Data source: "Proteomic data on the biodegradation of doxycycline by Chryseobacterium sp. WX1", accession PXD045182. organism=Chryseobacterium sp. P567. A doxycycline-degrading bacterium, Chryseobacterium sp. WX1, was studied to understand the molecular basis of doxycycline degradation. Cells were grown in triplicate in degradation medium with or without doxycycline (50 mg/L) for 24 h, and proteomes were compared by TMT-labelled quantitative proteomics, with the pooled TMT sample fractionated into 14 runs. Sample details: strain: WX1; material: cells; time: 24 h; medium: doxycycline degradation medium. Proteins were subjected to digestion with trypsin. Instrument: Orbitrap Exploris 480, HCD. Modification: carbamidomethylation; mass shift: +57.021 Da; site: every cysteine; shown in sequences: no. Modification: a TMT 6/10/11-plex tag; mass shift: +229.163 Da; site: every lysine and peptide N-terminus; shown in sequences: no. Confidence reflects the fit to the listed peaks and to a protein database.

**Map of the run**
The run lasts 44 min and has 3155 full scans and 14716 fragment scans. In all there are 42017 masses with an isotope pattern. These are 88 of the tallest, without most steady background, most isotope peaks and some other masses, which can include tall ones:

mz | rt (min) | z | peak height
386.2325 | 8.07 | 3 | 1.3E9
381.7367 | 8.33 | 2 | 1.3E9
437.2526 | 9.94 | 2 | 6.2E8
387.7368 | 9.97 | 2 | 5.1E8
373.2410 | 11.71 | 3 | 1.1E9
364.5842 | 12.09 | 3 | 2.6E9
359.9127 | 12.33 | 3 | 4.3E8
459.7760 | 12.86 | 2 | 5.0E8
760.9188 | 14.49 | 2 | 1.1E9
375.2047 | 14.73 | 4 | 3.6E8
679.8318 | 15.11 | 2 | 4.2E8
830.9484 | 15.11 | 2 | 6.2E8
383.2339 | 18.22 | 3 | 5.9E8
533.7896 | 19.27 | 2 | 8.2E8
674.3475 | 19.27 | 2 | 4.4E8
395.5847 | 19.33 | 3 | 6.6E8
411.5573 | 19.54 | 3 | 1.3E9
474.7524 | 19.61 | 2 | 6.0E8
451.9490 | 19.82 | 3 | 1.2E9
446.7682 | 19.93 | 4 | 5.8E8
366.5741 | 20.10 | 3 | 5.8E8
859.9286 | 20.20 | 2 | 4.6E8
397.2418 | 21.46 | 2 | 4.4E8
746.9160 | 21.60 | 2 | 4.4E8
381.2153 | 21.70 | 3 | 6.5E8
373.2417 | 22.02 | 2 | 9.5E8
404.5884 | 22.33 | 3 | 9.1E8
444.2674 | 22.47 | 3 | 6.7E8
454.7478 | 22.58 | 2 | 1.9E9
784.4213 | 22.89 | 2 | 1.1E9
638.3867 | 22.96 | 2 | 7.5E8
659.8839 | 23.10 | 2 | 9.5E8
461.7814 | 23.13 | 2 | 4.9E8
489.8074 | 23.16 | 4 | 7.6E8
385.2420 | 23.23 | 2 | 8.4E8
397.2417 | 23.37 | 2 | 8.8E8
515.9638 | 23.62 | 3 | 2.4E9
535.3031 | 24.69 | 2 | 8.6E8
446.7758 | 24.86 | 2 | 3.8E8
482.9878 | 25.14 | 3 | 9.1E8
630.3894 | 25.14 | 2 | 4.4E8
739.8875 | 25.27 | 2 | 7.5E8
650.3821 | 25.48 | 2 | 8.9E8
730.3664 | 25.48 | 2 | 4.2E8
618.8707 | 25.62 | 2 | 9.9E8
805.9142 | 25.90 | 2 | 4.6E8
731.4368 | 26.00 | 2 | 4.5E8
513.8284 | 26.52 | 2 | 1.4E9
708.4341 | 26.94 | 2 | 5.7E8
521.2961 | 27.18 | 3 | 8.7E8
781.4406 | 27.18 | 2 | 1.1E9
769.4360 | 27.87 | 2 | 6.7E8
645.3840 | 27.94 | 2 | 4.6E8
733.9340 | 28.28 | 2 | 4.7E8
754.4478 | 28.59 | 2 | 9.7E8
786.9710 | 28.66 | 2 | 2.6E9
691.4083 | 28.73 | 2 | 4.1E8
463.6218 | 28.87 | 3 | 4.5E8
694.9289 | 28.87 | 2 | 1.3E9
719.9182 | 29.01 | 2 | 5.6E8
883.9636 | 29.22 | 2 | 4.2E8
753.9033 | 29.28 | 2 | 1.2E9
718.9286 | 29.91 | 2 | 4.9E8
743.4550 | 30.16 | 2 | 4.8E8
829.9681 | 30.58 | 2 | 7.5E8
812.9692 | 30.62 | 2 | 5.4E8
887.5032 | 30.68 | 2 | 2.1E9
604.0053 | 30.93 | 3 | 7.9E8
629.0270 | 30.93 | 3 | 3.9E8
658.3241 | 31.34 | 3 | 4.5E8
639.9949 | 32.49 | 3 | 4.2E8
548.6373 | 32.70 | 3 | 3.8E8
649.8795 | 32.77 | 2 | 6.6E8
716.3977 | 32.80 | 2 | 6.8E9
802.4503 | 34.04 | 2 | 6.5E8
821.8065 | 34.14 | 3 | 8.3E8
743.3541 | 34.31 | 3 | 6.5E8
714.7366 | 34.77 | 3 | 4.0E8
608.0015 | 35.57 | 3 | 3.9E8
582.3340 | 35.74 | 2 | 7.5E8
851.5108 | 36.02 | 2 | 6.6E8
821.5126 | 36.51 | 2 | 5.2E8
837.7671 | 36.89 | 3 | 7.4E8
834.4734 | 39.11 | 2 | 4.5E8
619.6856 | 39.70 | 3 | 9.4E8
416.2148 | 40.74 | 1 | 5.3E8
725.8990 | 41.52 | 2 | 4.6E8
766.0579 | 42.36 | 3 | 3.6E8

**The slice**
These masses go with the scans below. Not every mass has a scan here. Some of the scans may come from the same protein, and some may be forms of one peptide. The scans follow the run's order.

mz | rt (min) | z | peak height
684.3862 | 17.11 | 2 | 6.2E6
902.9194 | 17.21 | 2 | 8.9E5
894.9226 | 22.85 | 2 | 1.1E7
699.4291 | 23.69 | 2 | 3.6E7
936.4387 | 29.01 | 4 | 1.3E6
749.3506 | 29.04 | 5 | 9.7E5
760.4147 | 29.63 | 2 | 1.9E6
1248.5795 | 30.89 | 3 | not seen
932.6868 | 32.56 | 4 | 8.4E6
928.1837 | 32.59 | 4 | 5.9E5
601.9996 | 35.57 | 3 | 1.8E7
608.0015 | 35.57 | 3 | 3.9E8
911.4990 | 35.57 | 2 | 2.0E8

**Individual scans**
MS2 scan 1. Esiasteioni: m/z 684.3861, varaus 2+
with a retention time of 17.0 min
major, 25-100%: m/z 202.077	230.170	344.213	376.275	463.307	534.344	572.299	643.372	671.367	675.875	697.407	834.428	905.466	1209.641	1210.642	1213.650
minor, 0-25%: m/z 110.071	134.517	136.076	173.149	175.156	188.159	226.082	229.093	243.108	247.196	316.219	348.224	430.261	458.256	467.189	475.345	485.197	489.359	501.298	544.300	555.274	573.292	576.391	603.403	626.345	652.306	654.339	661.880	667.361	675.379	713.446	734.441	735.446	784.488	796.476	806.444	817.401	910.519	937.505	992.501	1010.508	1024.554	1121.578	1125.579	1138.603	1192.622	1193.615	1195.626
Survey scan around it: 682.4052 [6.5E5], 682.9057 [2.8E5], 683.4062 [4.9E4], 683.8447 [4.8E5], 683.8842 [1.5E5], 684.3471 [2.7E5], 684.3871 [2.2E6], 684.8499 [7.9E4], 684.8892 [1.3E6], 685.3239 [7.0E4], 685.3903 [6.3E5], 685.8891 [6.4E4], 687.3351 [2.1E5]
Possible peptides: {"NNNVYASK": "99%"}
From: Uncharacterized protein (EU348_19225, A0A411DS36, Chryseobacterium indologenes)
Annotation:
675.875 p-NH3++
230.170 tag ion
697.407 y(4)
671.367 b(4)
572.299 b(3)
376.275 y(1)
534.344 y(3)
834.428 b(5)
643.372 a(4)
463.307 y(2)
905.466 b(6)
344.213 b(1)
1024.554 y(7)
458.256 b(2)
675.379 p-H2O++
796.476 y(5)
910.519 y(6)
992.501 b(7)
544.300 a(3)
316.219 a(1)
430.261 a(2)
654.339 b(4)-NH3
555.274 b(3)-NH3
136.076 immonium Y
229.093 internal NN
817.401 b(5)-NH3

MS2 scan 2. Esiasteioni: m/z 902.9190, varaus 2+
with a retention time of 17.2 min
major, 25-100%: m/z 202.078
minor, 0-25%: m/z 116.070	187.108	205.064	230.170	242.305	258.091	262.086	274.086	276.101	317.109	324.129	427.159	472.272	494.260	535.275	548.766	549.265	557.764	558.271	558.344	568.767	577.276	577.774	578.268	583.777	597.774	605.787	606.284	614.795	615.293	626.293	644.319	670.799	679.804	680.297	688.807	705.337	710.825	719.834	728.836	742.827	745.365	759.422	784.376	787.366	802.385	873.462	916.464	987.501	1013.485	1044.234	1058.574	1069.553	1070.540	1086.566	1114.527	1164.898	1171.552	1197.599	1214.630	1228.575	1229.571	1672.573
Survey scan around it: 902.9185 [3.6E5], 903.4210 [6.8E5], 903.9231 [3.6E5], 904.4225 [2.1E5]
Possible peptides: {"AGNGDTGPNTGGM(ox)GSVAP": "99%"}
From: Phosphoribosylamine--glycine ligase (purD, A0A4U8VSZ9, Chryseobacterium indologenes)
Annotation:
802.385 b(7)
644.319 b(5)
116.070 y(1)
1013.485 b(9)
745.365 b(6)
1171.552 b(11)
187.108 y(2)
1114.527 b(10)
1229.571 b(12) iso1
1228.575 b(12)
472.272 b(3)
230.170 tag ion
784.376 b(7)-H2O
262.086 internal GGM(ox)

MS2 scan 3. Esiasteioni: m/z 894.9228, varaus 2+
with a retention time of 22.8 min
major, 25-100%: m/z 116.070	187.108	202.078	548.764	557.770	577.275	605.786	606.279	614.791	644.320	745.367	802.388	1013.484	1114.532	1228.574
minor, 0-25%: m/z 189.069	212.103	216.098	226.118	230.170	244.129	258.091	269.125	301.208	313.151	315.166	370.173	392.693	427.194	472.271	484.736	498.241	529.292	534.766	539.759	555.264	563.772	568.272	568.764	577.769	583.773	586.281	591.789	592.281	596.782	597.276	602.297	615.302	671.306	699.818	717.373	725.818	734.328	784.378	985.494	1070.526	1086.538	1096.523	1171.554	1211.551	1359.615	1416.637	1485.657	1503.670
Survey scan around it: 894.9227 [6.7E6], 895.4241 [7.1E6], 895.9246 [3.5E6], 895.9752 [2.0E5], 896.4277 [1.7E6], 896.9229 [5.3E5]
Relative to scan 2, this peptide measures about 15.99 Da lighter. Recurring here: scan 2's b(6), b(7), b(9), b(10), b(11), b(12), y(1) and y(2).
Possible peptides: {"AGNGDTGPNTGGMGSVAP": "99%"}
From: Phosphoribosylamine--glycine ligase (purD, A0A4U8VSZ9, Chryseobacterium indologenes)
Annotation:
802.388 b(7)
644.320 b(5)
1013.484 b(9)
745.367 b(6)
1228.574 b(12)
116.070 y(1)
187.108 y(2)
1114.532 b(10)
1171.554 b(11)
1485.657 b(15)-H2O
784.378 b(7)-H2O
1359.615 b(13)
226.118 internal GSV-H2O
1503.670 b(15)
1096.523 b(10)-H2O
472.271 b(3)
212.103 internal PN
1086.538 a(10)
529.292 b(4)
216.098 internal NT
230.170 tag ion
1211.551 b(12)-NH3
1416.637 b(14)
315.166 internal GSVA
189.069 internal GM
244.129 internal GSV
301.208 b(1)
985.494 a(9)
313.151 internal PNT
269.125 internal GPN
370.173 internal TGPN
717.373 a(6)
427.194 internal PNTGG

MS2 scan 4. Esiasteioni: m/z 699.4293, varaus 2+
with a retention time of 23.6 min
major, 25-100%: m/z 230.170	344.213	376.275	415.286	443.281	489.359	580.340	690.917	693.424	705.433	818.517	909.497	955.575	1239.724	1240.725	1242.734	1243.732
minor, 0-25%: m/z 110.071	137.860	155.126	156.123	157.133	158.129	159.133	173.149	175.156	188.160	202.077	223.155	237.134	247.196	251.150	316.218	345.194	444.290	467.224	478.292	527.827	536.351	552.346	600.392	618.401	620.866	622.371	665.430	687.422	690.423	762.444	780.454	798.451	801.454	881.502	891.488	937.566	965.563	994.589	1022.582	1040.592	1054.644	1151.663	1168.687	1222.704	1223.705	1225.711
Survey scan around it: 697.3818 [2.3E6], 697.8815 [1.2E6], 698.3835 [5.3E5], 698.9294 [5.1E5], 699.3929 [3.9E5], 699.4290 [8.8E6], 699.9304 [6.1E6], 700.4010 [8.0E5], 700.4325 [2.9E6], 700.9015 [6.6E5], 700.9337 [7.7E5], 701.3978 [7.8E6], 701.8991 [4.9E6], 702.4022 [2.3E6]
Possible peptides: {"NVHLSEIK": "99%"}
From: Phosphoribosylamine--glycine ligase (purD, A0A4U8VSZ9, Chryseobacterium indologenes)
Annotation:
705.433 y(4)
580.340 b(3)
344.213 b(1)
443.281 b(2)
955.575 y(6)
230.170 tag ion
818.517 y(5)
376.275 y(1)
415.286 a(2)
693.424 b(4)
489.359 y(2)
909.497 b(6)
690.917 p-NH3++
1022.582 b(7)
1054.644 y(7)
618.401 y(3)
552.346 a(3)
690.423 p-H2O++
780.454 b(5)
316.218 a(1)
665.430 a(4)
110.071 immonium H
891.488 b(6)-H2O
881.502 a(6)
251.150 internal HL
478.292 y(6)++
237.134 internal VH
687.422 y(4)-H2O
467.224 internal HLSE
994.589 a(7)
762.444 b(5)-H2O
223.155 internal HL-CO
937.566 y(6)-H2O
600.392 y(3)-H2O
527.827 y(7)++

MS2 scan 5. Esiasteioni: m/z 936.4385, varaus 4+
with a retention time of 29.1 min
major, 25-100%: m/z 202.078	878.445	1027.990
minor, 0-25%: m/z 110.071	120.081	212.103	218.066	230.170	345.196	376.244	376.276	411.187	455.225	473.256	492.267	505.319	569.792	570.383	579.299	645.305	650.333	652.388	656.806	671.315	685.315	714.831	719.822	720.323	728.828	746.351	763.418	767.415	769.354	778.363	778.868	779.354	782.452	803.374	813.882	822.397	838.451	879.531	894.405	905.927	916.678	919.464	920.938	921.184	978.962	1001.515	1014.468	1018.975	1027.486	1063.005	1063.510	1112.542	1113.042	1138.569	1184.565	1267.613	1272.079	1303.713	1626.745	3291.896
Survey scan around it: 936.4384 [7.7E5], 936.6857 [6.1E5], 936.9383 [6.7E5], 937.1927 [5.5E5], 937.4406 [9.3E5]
Possible peptides: {"AGNGDTGPNTGGM(ox)GSVAPSPEFTQEHYADFEK": "90%"}
From: Phosphoribosylamine--glycine ligase (purD, A0A4U8VSZ9, Chryseobacterium indologenes)
Annotation:
1027.990 y(15)++ iso1
838.451 y(5)
1063.510 y(16)++ iso1
813.882 y(11)-NH3++
1027.486 y(15)++
1001.515 y(6)
110.071 immonium H
376.276 y(1)
652.388 y(3)
230.170 tag ion
1138.569 y(7)
767.415 y(4)
1267.613 y(8)
1063.005 y(16)++
1113.042 y(17)++ iso1
1018.975 y(15)-NH3++
569.792 y(7)++
120.081 immonium F
822.397 y(11)++
411.187 internal PSPE
505.319 y(2)
1112.542 y(17)++
1626.745 y(11)-NH3
978.962 y(14)++
1184.565 y(19)++

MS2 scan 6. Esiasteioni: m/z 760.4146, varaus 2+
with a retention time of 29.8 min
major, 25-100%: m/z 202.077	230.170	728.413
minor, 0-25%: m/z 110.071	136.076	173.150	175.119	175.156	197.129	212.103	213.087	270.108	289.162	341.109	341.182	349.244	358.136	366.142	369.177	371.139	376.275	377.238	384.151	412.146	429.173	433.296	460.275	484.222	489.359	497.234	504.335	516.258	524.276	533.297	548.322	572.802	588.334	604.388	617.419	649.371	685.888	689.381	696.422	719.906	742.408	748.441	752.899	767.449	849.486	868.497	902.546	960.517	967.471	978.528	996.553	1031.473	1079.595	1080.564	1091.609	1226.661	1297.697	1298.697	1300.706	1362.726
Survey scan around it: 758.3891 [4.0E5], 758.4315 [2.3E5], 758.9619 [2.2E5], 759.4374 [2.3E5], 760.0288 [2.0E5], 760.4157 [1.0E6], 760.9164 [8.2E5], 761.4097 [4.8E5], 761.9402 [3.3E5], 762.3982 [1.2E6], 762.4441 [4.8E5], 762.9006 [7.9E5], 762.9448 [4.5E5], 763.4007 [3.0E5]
Possible peptides: {"FM(ox)QTYDIK": "99%"}
From: Phosphoribosylamine--glycine ligase (purD, A0A4U8VSZ9, Chryseobacterium indologenes)
Annotation:
728.413 p-CH4SO++
230.170 tag ion
489.359 y(2)
376.275 y(1)
349.244 a(1)
967.471 b(6)-CH4SO
377.238 b(1)
1079.595 y(7)-CH4SO
767.449 y(4)
136.076 immonium Y
1031.473 b(6)
604.388 y(3)
868.497 y(5)
689.381 b(4)-CH4SO
460.275 b(2)-CH4SO
588.334 b(3)-CH4SO
996.553 y(6)
524.276 b(2)

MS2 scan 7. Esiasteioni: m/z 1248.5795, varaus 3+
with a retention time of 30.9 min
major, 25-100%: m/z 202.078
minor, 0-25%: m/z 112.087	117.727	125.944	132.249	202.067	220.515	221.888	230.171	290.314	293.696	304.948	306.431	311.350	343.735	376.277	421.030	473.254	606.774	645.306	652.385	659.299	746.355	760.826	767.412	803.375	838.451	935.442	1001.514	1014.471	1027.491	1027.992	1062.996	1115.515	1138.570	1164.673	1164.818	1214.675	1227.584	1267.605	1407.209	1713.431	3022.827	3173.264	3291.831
Relative to scan 5, this peptide measures about 0.99 Da heavier. Recurring here: that scan's y(3), y(4), y(5), y(6), y(7), y(8), y(15)++ and y(16)++.
Possible peptides: {"AGN(deam)GDTGPNTGGM(ox)GSVAPSPEFTQEHYADFEK": "95%"}
From: Phosphoribosylamine--glycine ligase (purD, A0A4U8VSZ9, Chryseobacterium indologenes)
Annotation:
1001.514 y(6)
838.451 y(5)
645.306 b(5)
935.442 y(13)++
1027.992 y(15)++ iso1
473.254 b(3)
652.385 y(3)
376.277 y(1)
1138.570 y(7)
230.171 tag ion
767.412 y(4)
1014.471 b(9)
1027.491 y(15)++
803.375 b(7)
1115.515 b(10)
1062.996 y(16)++
1267.605 y(8)
659.299 internal PSPEFT
746.355 b(6)

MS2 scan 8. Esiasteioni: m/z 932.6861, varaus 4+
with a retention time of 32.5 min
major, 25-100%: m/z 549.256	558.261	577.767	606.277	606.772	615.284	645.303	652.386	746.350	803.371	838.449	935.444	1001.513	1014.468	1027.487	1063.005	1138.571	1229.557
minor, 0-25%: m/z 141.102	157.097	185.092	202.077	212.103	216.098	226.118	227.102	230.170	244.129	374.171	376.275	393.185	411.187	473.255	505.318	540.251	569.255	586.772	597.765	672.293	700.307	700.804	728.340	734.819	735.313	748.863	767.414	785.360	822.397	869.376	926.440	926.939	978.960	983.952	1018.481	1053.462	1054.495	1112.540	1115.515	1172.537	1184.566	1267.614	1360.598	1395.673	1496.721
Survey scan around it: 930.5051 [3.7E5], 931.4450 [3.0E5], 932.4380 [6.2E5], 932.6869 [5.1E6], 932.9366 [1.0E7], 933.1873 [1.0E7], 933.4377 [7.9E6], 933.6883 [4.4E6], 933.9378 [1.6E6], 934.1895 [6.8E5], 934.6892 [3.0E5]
Against scan 7, this peptide measures about 16.00 Da lighter. Recurring here: that scan's y(4), y(5), y(6), y(7), y(8), y(13)++, y(15)++ and y(16)++.
Possible peptides: {"AGN(deam)GDTGPNTGGMGSVAPSPEFTQEHYADFEK": "95%"}
From: Phosphoribosylamine--glycine ligase (purD, A0A4U8VSZ9, Chryseobacterium indologenes)
Annotation:
1027.487 y(15)++
935.444 y(13)++
803.371 b(7)
1063.005 y(16)++
645.303 b(5)
838.449 y(5)
1001.513 y(6)
652.386 y(3)
1138.571 y(7)
746.350 b(6)
1014.468 b(9)
1229.557 b(12)
376.275 y(1)
473.255 b(3)
978.960 y(14)++
767.414 y(4)
822.397 y(11)++
1115.515 b(10)
785.360 b(7)-H2O
1267.614 y(8)
230.170 tag ion
227.102 internal PE
212.103 internal PN
226.118 internal GSV-H2O
1496.721 y(10)
185.092 internal PS
1172.537 b(11)
505.318 y(2)
1018.481 y(15)-H2O++
1184.566 y(19)++
1054.495 y(16)-NH3++
374.171 internal PEF
1395.673 y(9)
748.863 y(10)++
926.939 y(13)-NH3++
157.097 internal PS-CO
1112.540 y(17)++
411.187 internal PSPE
1360.598 b(13)
926.440 y(13)-H2O++
216.098 internal NT
728.340 b(6)-H2O
244.129 internal GSV

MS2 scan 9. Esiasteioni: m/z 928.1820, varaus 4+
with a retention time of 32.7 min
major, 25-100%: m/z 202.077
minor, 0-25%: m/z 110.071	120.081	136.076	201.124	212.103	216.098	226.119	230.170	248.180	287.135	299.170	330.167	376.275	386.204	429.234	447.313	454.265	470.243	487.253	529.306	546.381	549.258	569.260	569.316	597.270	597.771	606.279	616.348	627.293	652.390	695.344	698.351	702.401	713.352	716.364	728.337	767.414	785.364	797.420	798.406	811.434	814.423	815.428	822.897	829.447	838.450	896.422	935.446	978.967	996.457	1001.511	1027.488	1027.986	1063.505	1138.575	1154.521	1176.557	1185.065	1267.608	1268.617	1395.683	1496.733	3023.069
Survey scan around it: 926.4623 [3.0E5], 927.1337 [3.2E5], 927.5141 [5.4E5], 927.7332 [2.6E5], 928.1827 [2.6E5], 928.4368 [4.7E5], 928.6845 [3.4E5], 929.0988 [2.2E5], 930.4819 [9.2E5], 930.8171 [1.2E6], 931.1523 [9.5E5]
Relative to scan 8, the neutral mass is about 18.02 Da lighter. The peaks in common include scan 8's y(6), y(7), y(8), y(9), y(10), y(13)++, y(14)++ and y(15)++. Shifted by that mass: that scan's b(5) to 627.293, b(6) to 728.337, b(7) to 785.364, b(9) to 996.457, b(11) to 1154.521.
Possible peptides: {"AGN(-nh3)GDTGPNTGGMGSVAPSPEFTQEHYADFEK": "70%"}
From: Phosphoribosylamine--glycine ligase (purD, A0A4U8VSZ9, Chryseobacterium indologenes), if the peptide is right
Annotation:
376.275 y(1)
785.364 b(7)
230.170 tag ion
1027.986 y(15)++ iso1
627.293 b(5)
1001.511 y(6)
935.446 y(13)++
1027.488 y(15)++
110.071 immonium H
1138.575 y(7)
838.450 y(5)
698.351 y(9)++
767.414 y(4)
652.390 y(3)
136.076 immonium Y
1154.521 b(11)
996.457 b(9)
728.337 b(6)
1395.683 y(9)
978.967 y(14)++
120.081 immonium F
1496.733 y(10)
1268.617 y(8) iso1
1267.608 y(8)
216.098 internal TGG

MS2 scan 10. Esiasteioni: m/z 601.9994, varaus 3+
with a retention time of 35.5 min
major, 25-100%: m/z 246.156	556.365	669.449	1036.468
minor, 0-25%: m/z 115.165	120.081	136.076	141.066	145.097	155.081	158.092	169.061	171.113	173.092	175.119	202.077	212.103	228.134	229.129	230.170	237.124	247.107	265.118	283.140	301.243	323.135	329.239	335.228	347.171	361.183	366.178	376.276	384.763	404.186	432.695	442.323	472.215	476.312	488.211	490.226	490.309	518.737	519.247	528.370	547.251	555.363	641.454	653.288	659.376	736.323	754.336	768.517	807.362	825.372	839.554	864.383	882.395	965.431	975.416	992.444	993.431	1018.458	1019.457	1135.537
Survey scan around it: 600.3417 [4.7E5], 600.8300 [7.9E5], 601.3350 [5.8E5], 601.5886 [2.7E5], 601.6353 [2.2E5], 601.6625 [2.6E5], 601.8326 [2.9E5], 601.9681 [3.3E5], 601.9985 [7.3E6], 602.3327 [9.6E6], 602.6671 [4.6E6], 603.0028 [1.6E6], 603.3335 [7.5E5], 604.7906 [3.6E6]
Possible peptides: {"VLNIVAT(-h2o)GATYEDAR": "85%"}
From: Phosphoribosylamine--glycine ligase (purD, A0A4U8VSZ9, Chryseobacterium indologenes)
Annotation:
556.365 b(3)
669.449 b(4)
246.156 y(2)
1036.468 y(10)
442.323 b(2)
641.454 a(4)
329.239 b(1)
768.517 b(5)
864.383 y(8)-H2O
965.431 y(9)
175.119 y(1)
653.288 y(5)
754.336 y(6)
490.226 y(4)
528.370 a(3)
807.362 y(7)-H2O
361.183 y(3)
1135.537 y(11)
301.243 a(1)
230.170 tag ion
1019.457 y(10)-H2O iso1
136.076 immonium Y
212.103 internal AT(-h2o)G
1018.458 y(10)-H2O
839.554 b(6)
825.372 y(7)
158.092 y(1)-NH3
237.124 internal TY-CO
229.129 y(2)-NH3
736.323 y(6)-H2O
283.140 internal AT(-h2o)GA
404.186 y(7)-H2O++
518.737 y(10)++
247.107 internal TY-H2O
173.092 internal AT
432.695 y(8)-H2O++
145.097 internal AT-CO
882.395 y(8)
141.066 internal T(-h2o)G
472.215 y(4)-H2O
155.081 internal AT(-h2o)
171.113 internal VA
265.118 internal TY
228.134 internal LN

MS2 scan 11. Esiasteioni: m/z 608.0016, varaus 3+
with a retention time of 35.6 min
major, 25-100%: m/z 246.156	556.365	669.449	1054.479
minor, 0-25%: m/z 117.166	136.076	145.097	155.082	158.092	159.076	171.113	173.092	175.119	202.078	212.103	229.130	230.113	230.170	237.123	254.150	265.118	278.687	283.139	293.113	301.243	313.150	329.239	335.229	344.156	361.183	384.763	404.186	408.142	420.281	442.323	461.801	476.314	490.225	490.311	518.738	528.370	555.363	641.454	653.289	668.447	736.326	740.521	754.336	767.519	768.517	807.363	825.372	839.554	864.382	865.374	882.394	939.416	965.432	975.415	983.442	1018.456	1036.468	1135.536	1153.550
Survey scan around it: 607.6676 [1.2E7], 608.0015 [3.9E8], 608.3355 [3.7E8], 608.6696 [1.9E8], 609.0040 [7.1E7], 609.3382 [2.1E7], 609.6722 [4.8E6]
Relative to scan 10, this peptide measures about 18.01 Da heavier. Recurring here: that scan's y(1), y(2), y(3), y(4), y(5), y(6), y(7) and y(8). Moved by the same mass: that scan's y(9) to 983.442, y(10) to 1054.479, y(11) to 1153.550.
Possible peptides: {"VLNIVATGATYEDAR": "99%"}
From: Phosphoribosylamine--glycine ligase (purD, A0A4U8VSZ9, Chryseobacterium indologenes)
Annotation:
556.365 b(3)
669.449 b(4)
246.156 y(2)
1054.479 y(10)
882.394 y(8)
768.517 b(5)
641.454 a(4)
983.442 y(9)
754.336 y(6)
653.289 y(5)
1036.468 y(10)-H2O
442.323 b(2)
825.372 y(7)
175.119 y(1)
839.554 b(6)
329.239 b(1)
490.225 y(4)
361.183 y(3)
212.103 internal ATG-H2O
136.076 immonium Y
159.076 internal TG
528.370 a(3)
237.123 internal TY-CO
230.113 internal ATG
965.432 y(9)-H2O
173.092 internal AT
864.382 y(8)-H2O
265.118 internal TY
158.092 y(1)-NH3
229.130 y(2)-NH3
230.170 tag ion
155.082 internal AT-H2O
301.243 a(1)
1153.550 y(11)
145.097 internal AT-CO
1135.536 y(11)-H2O
408.142 internal YED
171.113 internal VA
404.186 y(7)-H2O++
740.521 a(5)
736.326 y(6)-H2O
344.156 y(3)-NH3
807.363 y(7)-H2O
865.374 y(8)-NH3
518.738 y(10)-H2O++
293.113 internal YE

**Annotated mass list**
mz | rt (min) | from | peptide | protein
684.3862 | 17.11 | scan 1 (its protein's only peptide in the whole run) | NNNVYASK | Uncharacterized protein (A0A411DS36) (rests on one peptide)
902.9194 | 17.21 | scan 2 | AGNGDTGPNTGGM(ox)GSVAP | purD
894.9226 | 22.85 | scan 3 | AGNGDTGPNTGGMGSVAP | purD
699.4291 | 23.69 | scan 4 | NVHLSEIK | purD
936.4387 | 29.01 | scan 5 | AGNGDTGPNTGGM(ox)GSVAPSPEFTQEHYADFEK | purD
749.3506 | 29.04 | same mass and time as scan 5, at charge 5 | AGNGDTGPNTGGM(ox)GSVAPSPEFTQEHYADFEK | purD
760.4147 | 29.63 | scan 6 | FM(ox)QTYDIK | purD
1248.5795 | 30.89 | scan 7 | AGN(deam)GDTGPNTGGM(ox)GSVAPSPEFTQEHYADFEK | purD
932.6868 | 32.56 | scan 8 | AGN(deam)GDTGPNTGGMGSVAPSPEFTQEHYADFEK | purD
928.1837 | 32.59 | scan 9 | AGN(-nh3)GDTGPNTGGMGSVAPSPEFTQEHYADFEK (uncertain) | purD, if the peptide is right
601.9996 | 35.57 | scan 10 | VLNIVAT(-h2o)GATYEDAR | purD
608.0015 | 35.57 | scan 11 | VLNIVATGATYEDAR | purD
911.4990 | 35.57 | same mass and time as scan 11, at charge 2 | VLNIVATGATYEDAR | purD

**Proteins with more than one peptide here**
- Scans 2, 3, 4, 5, 6, 7, 8, 10 and 11: 5 peptides of Phosphoribosylamine--glycine ligase (purD, A0A4U8VSZ9, Chryseobacterium indologenes). These scans cover residues 43-50, 107-114, 214-245 and 374-388 of its 412 residues. Scan 9 may belong here too.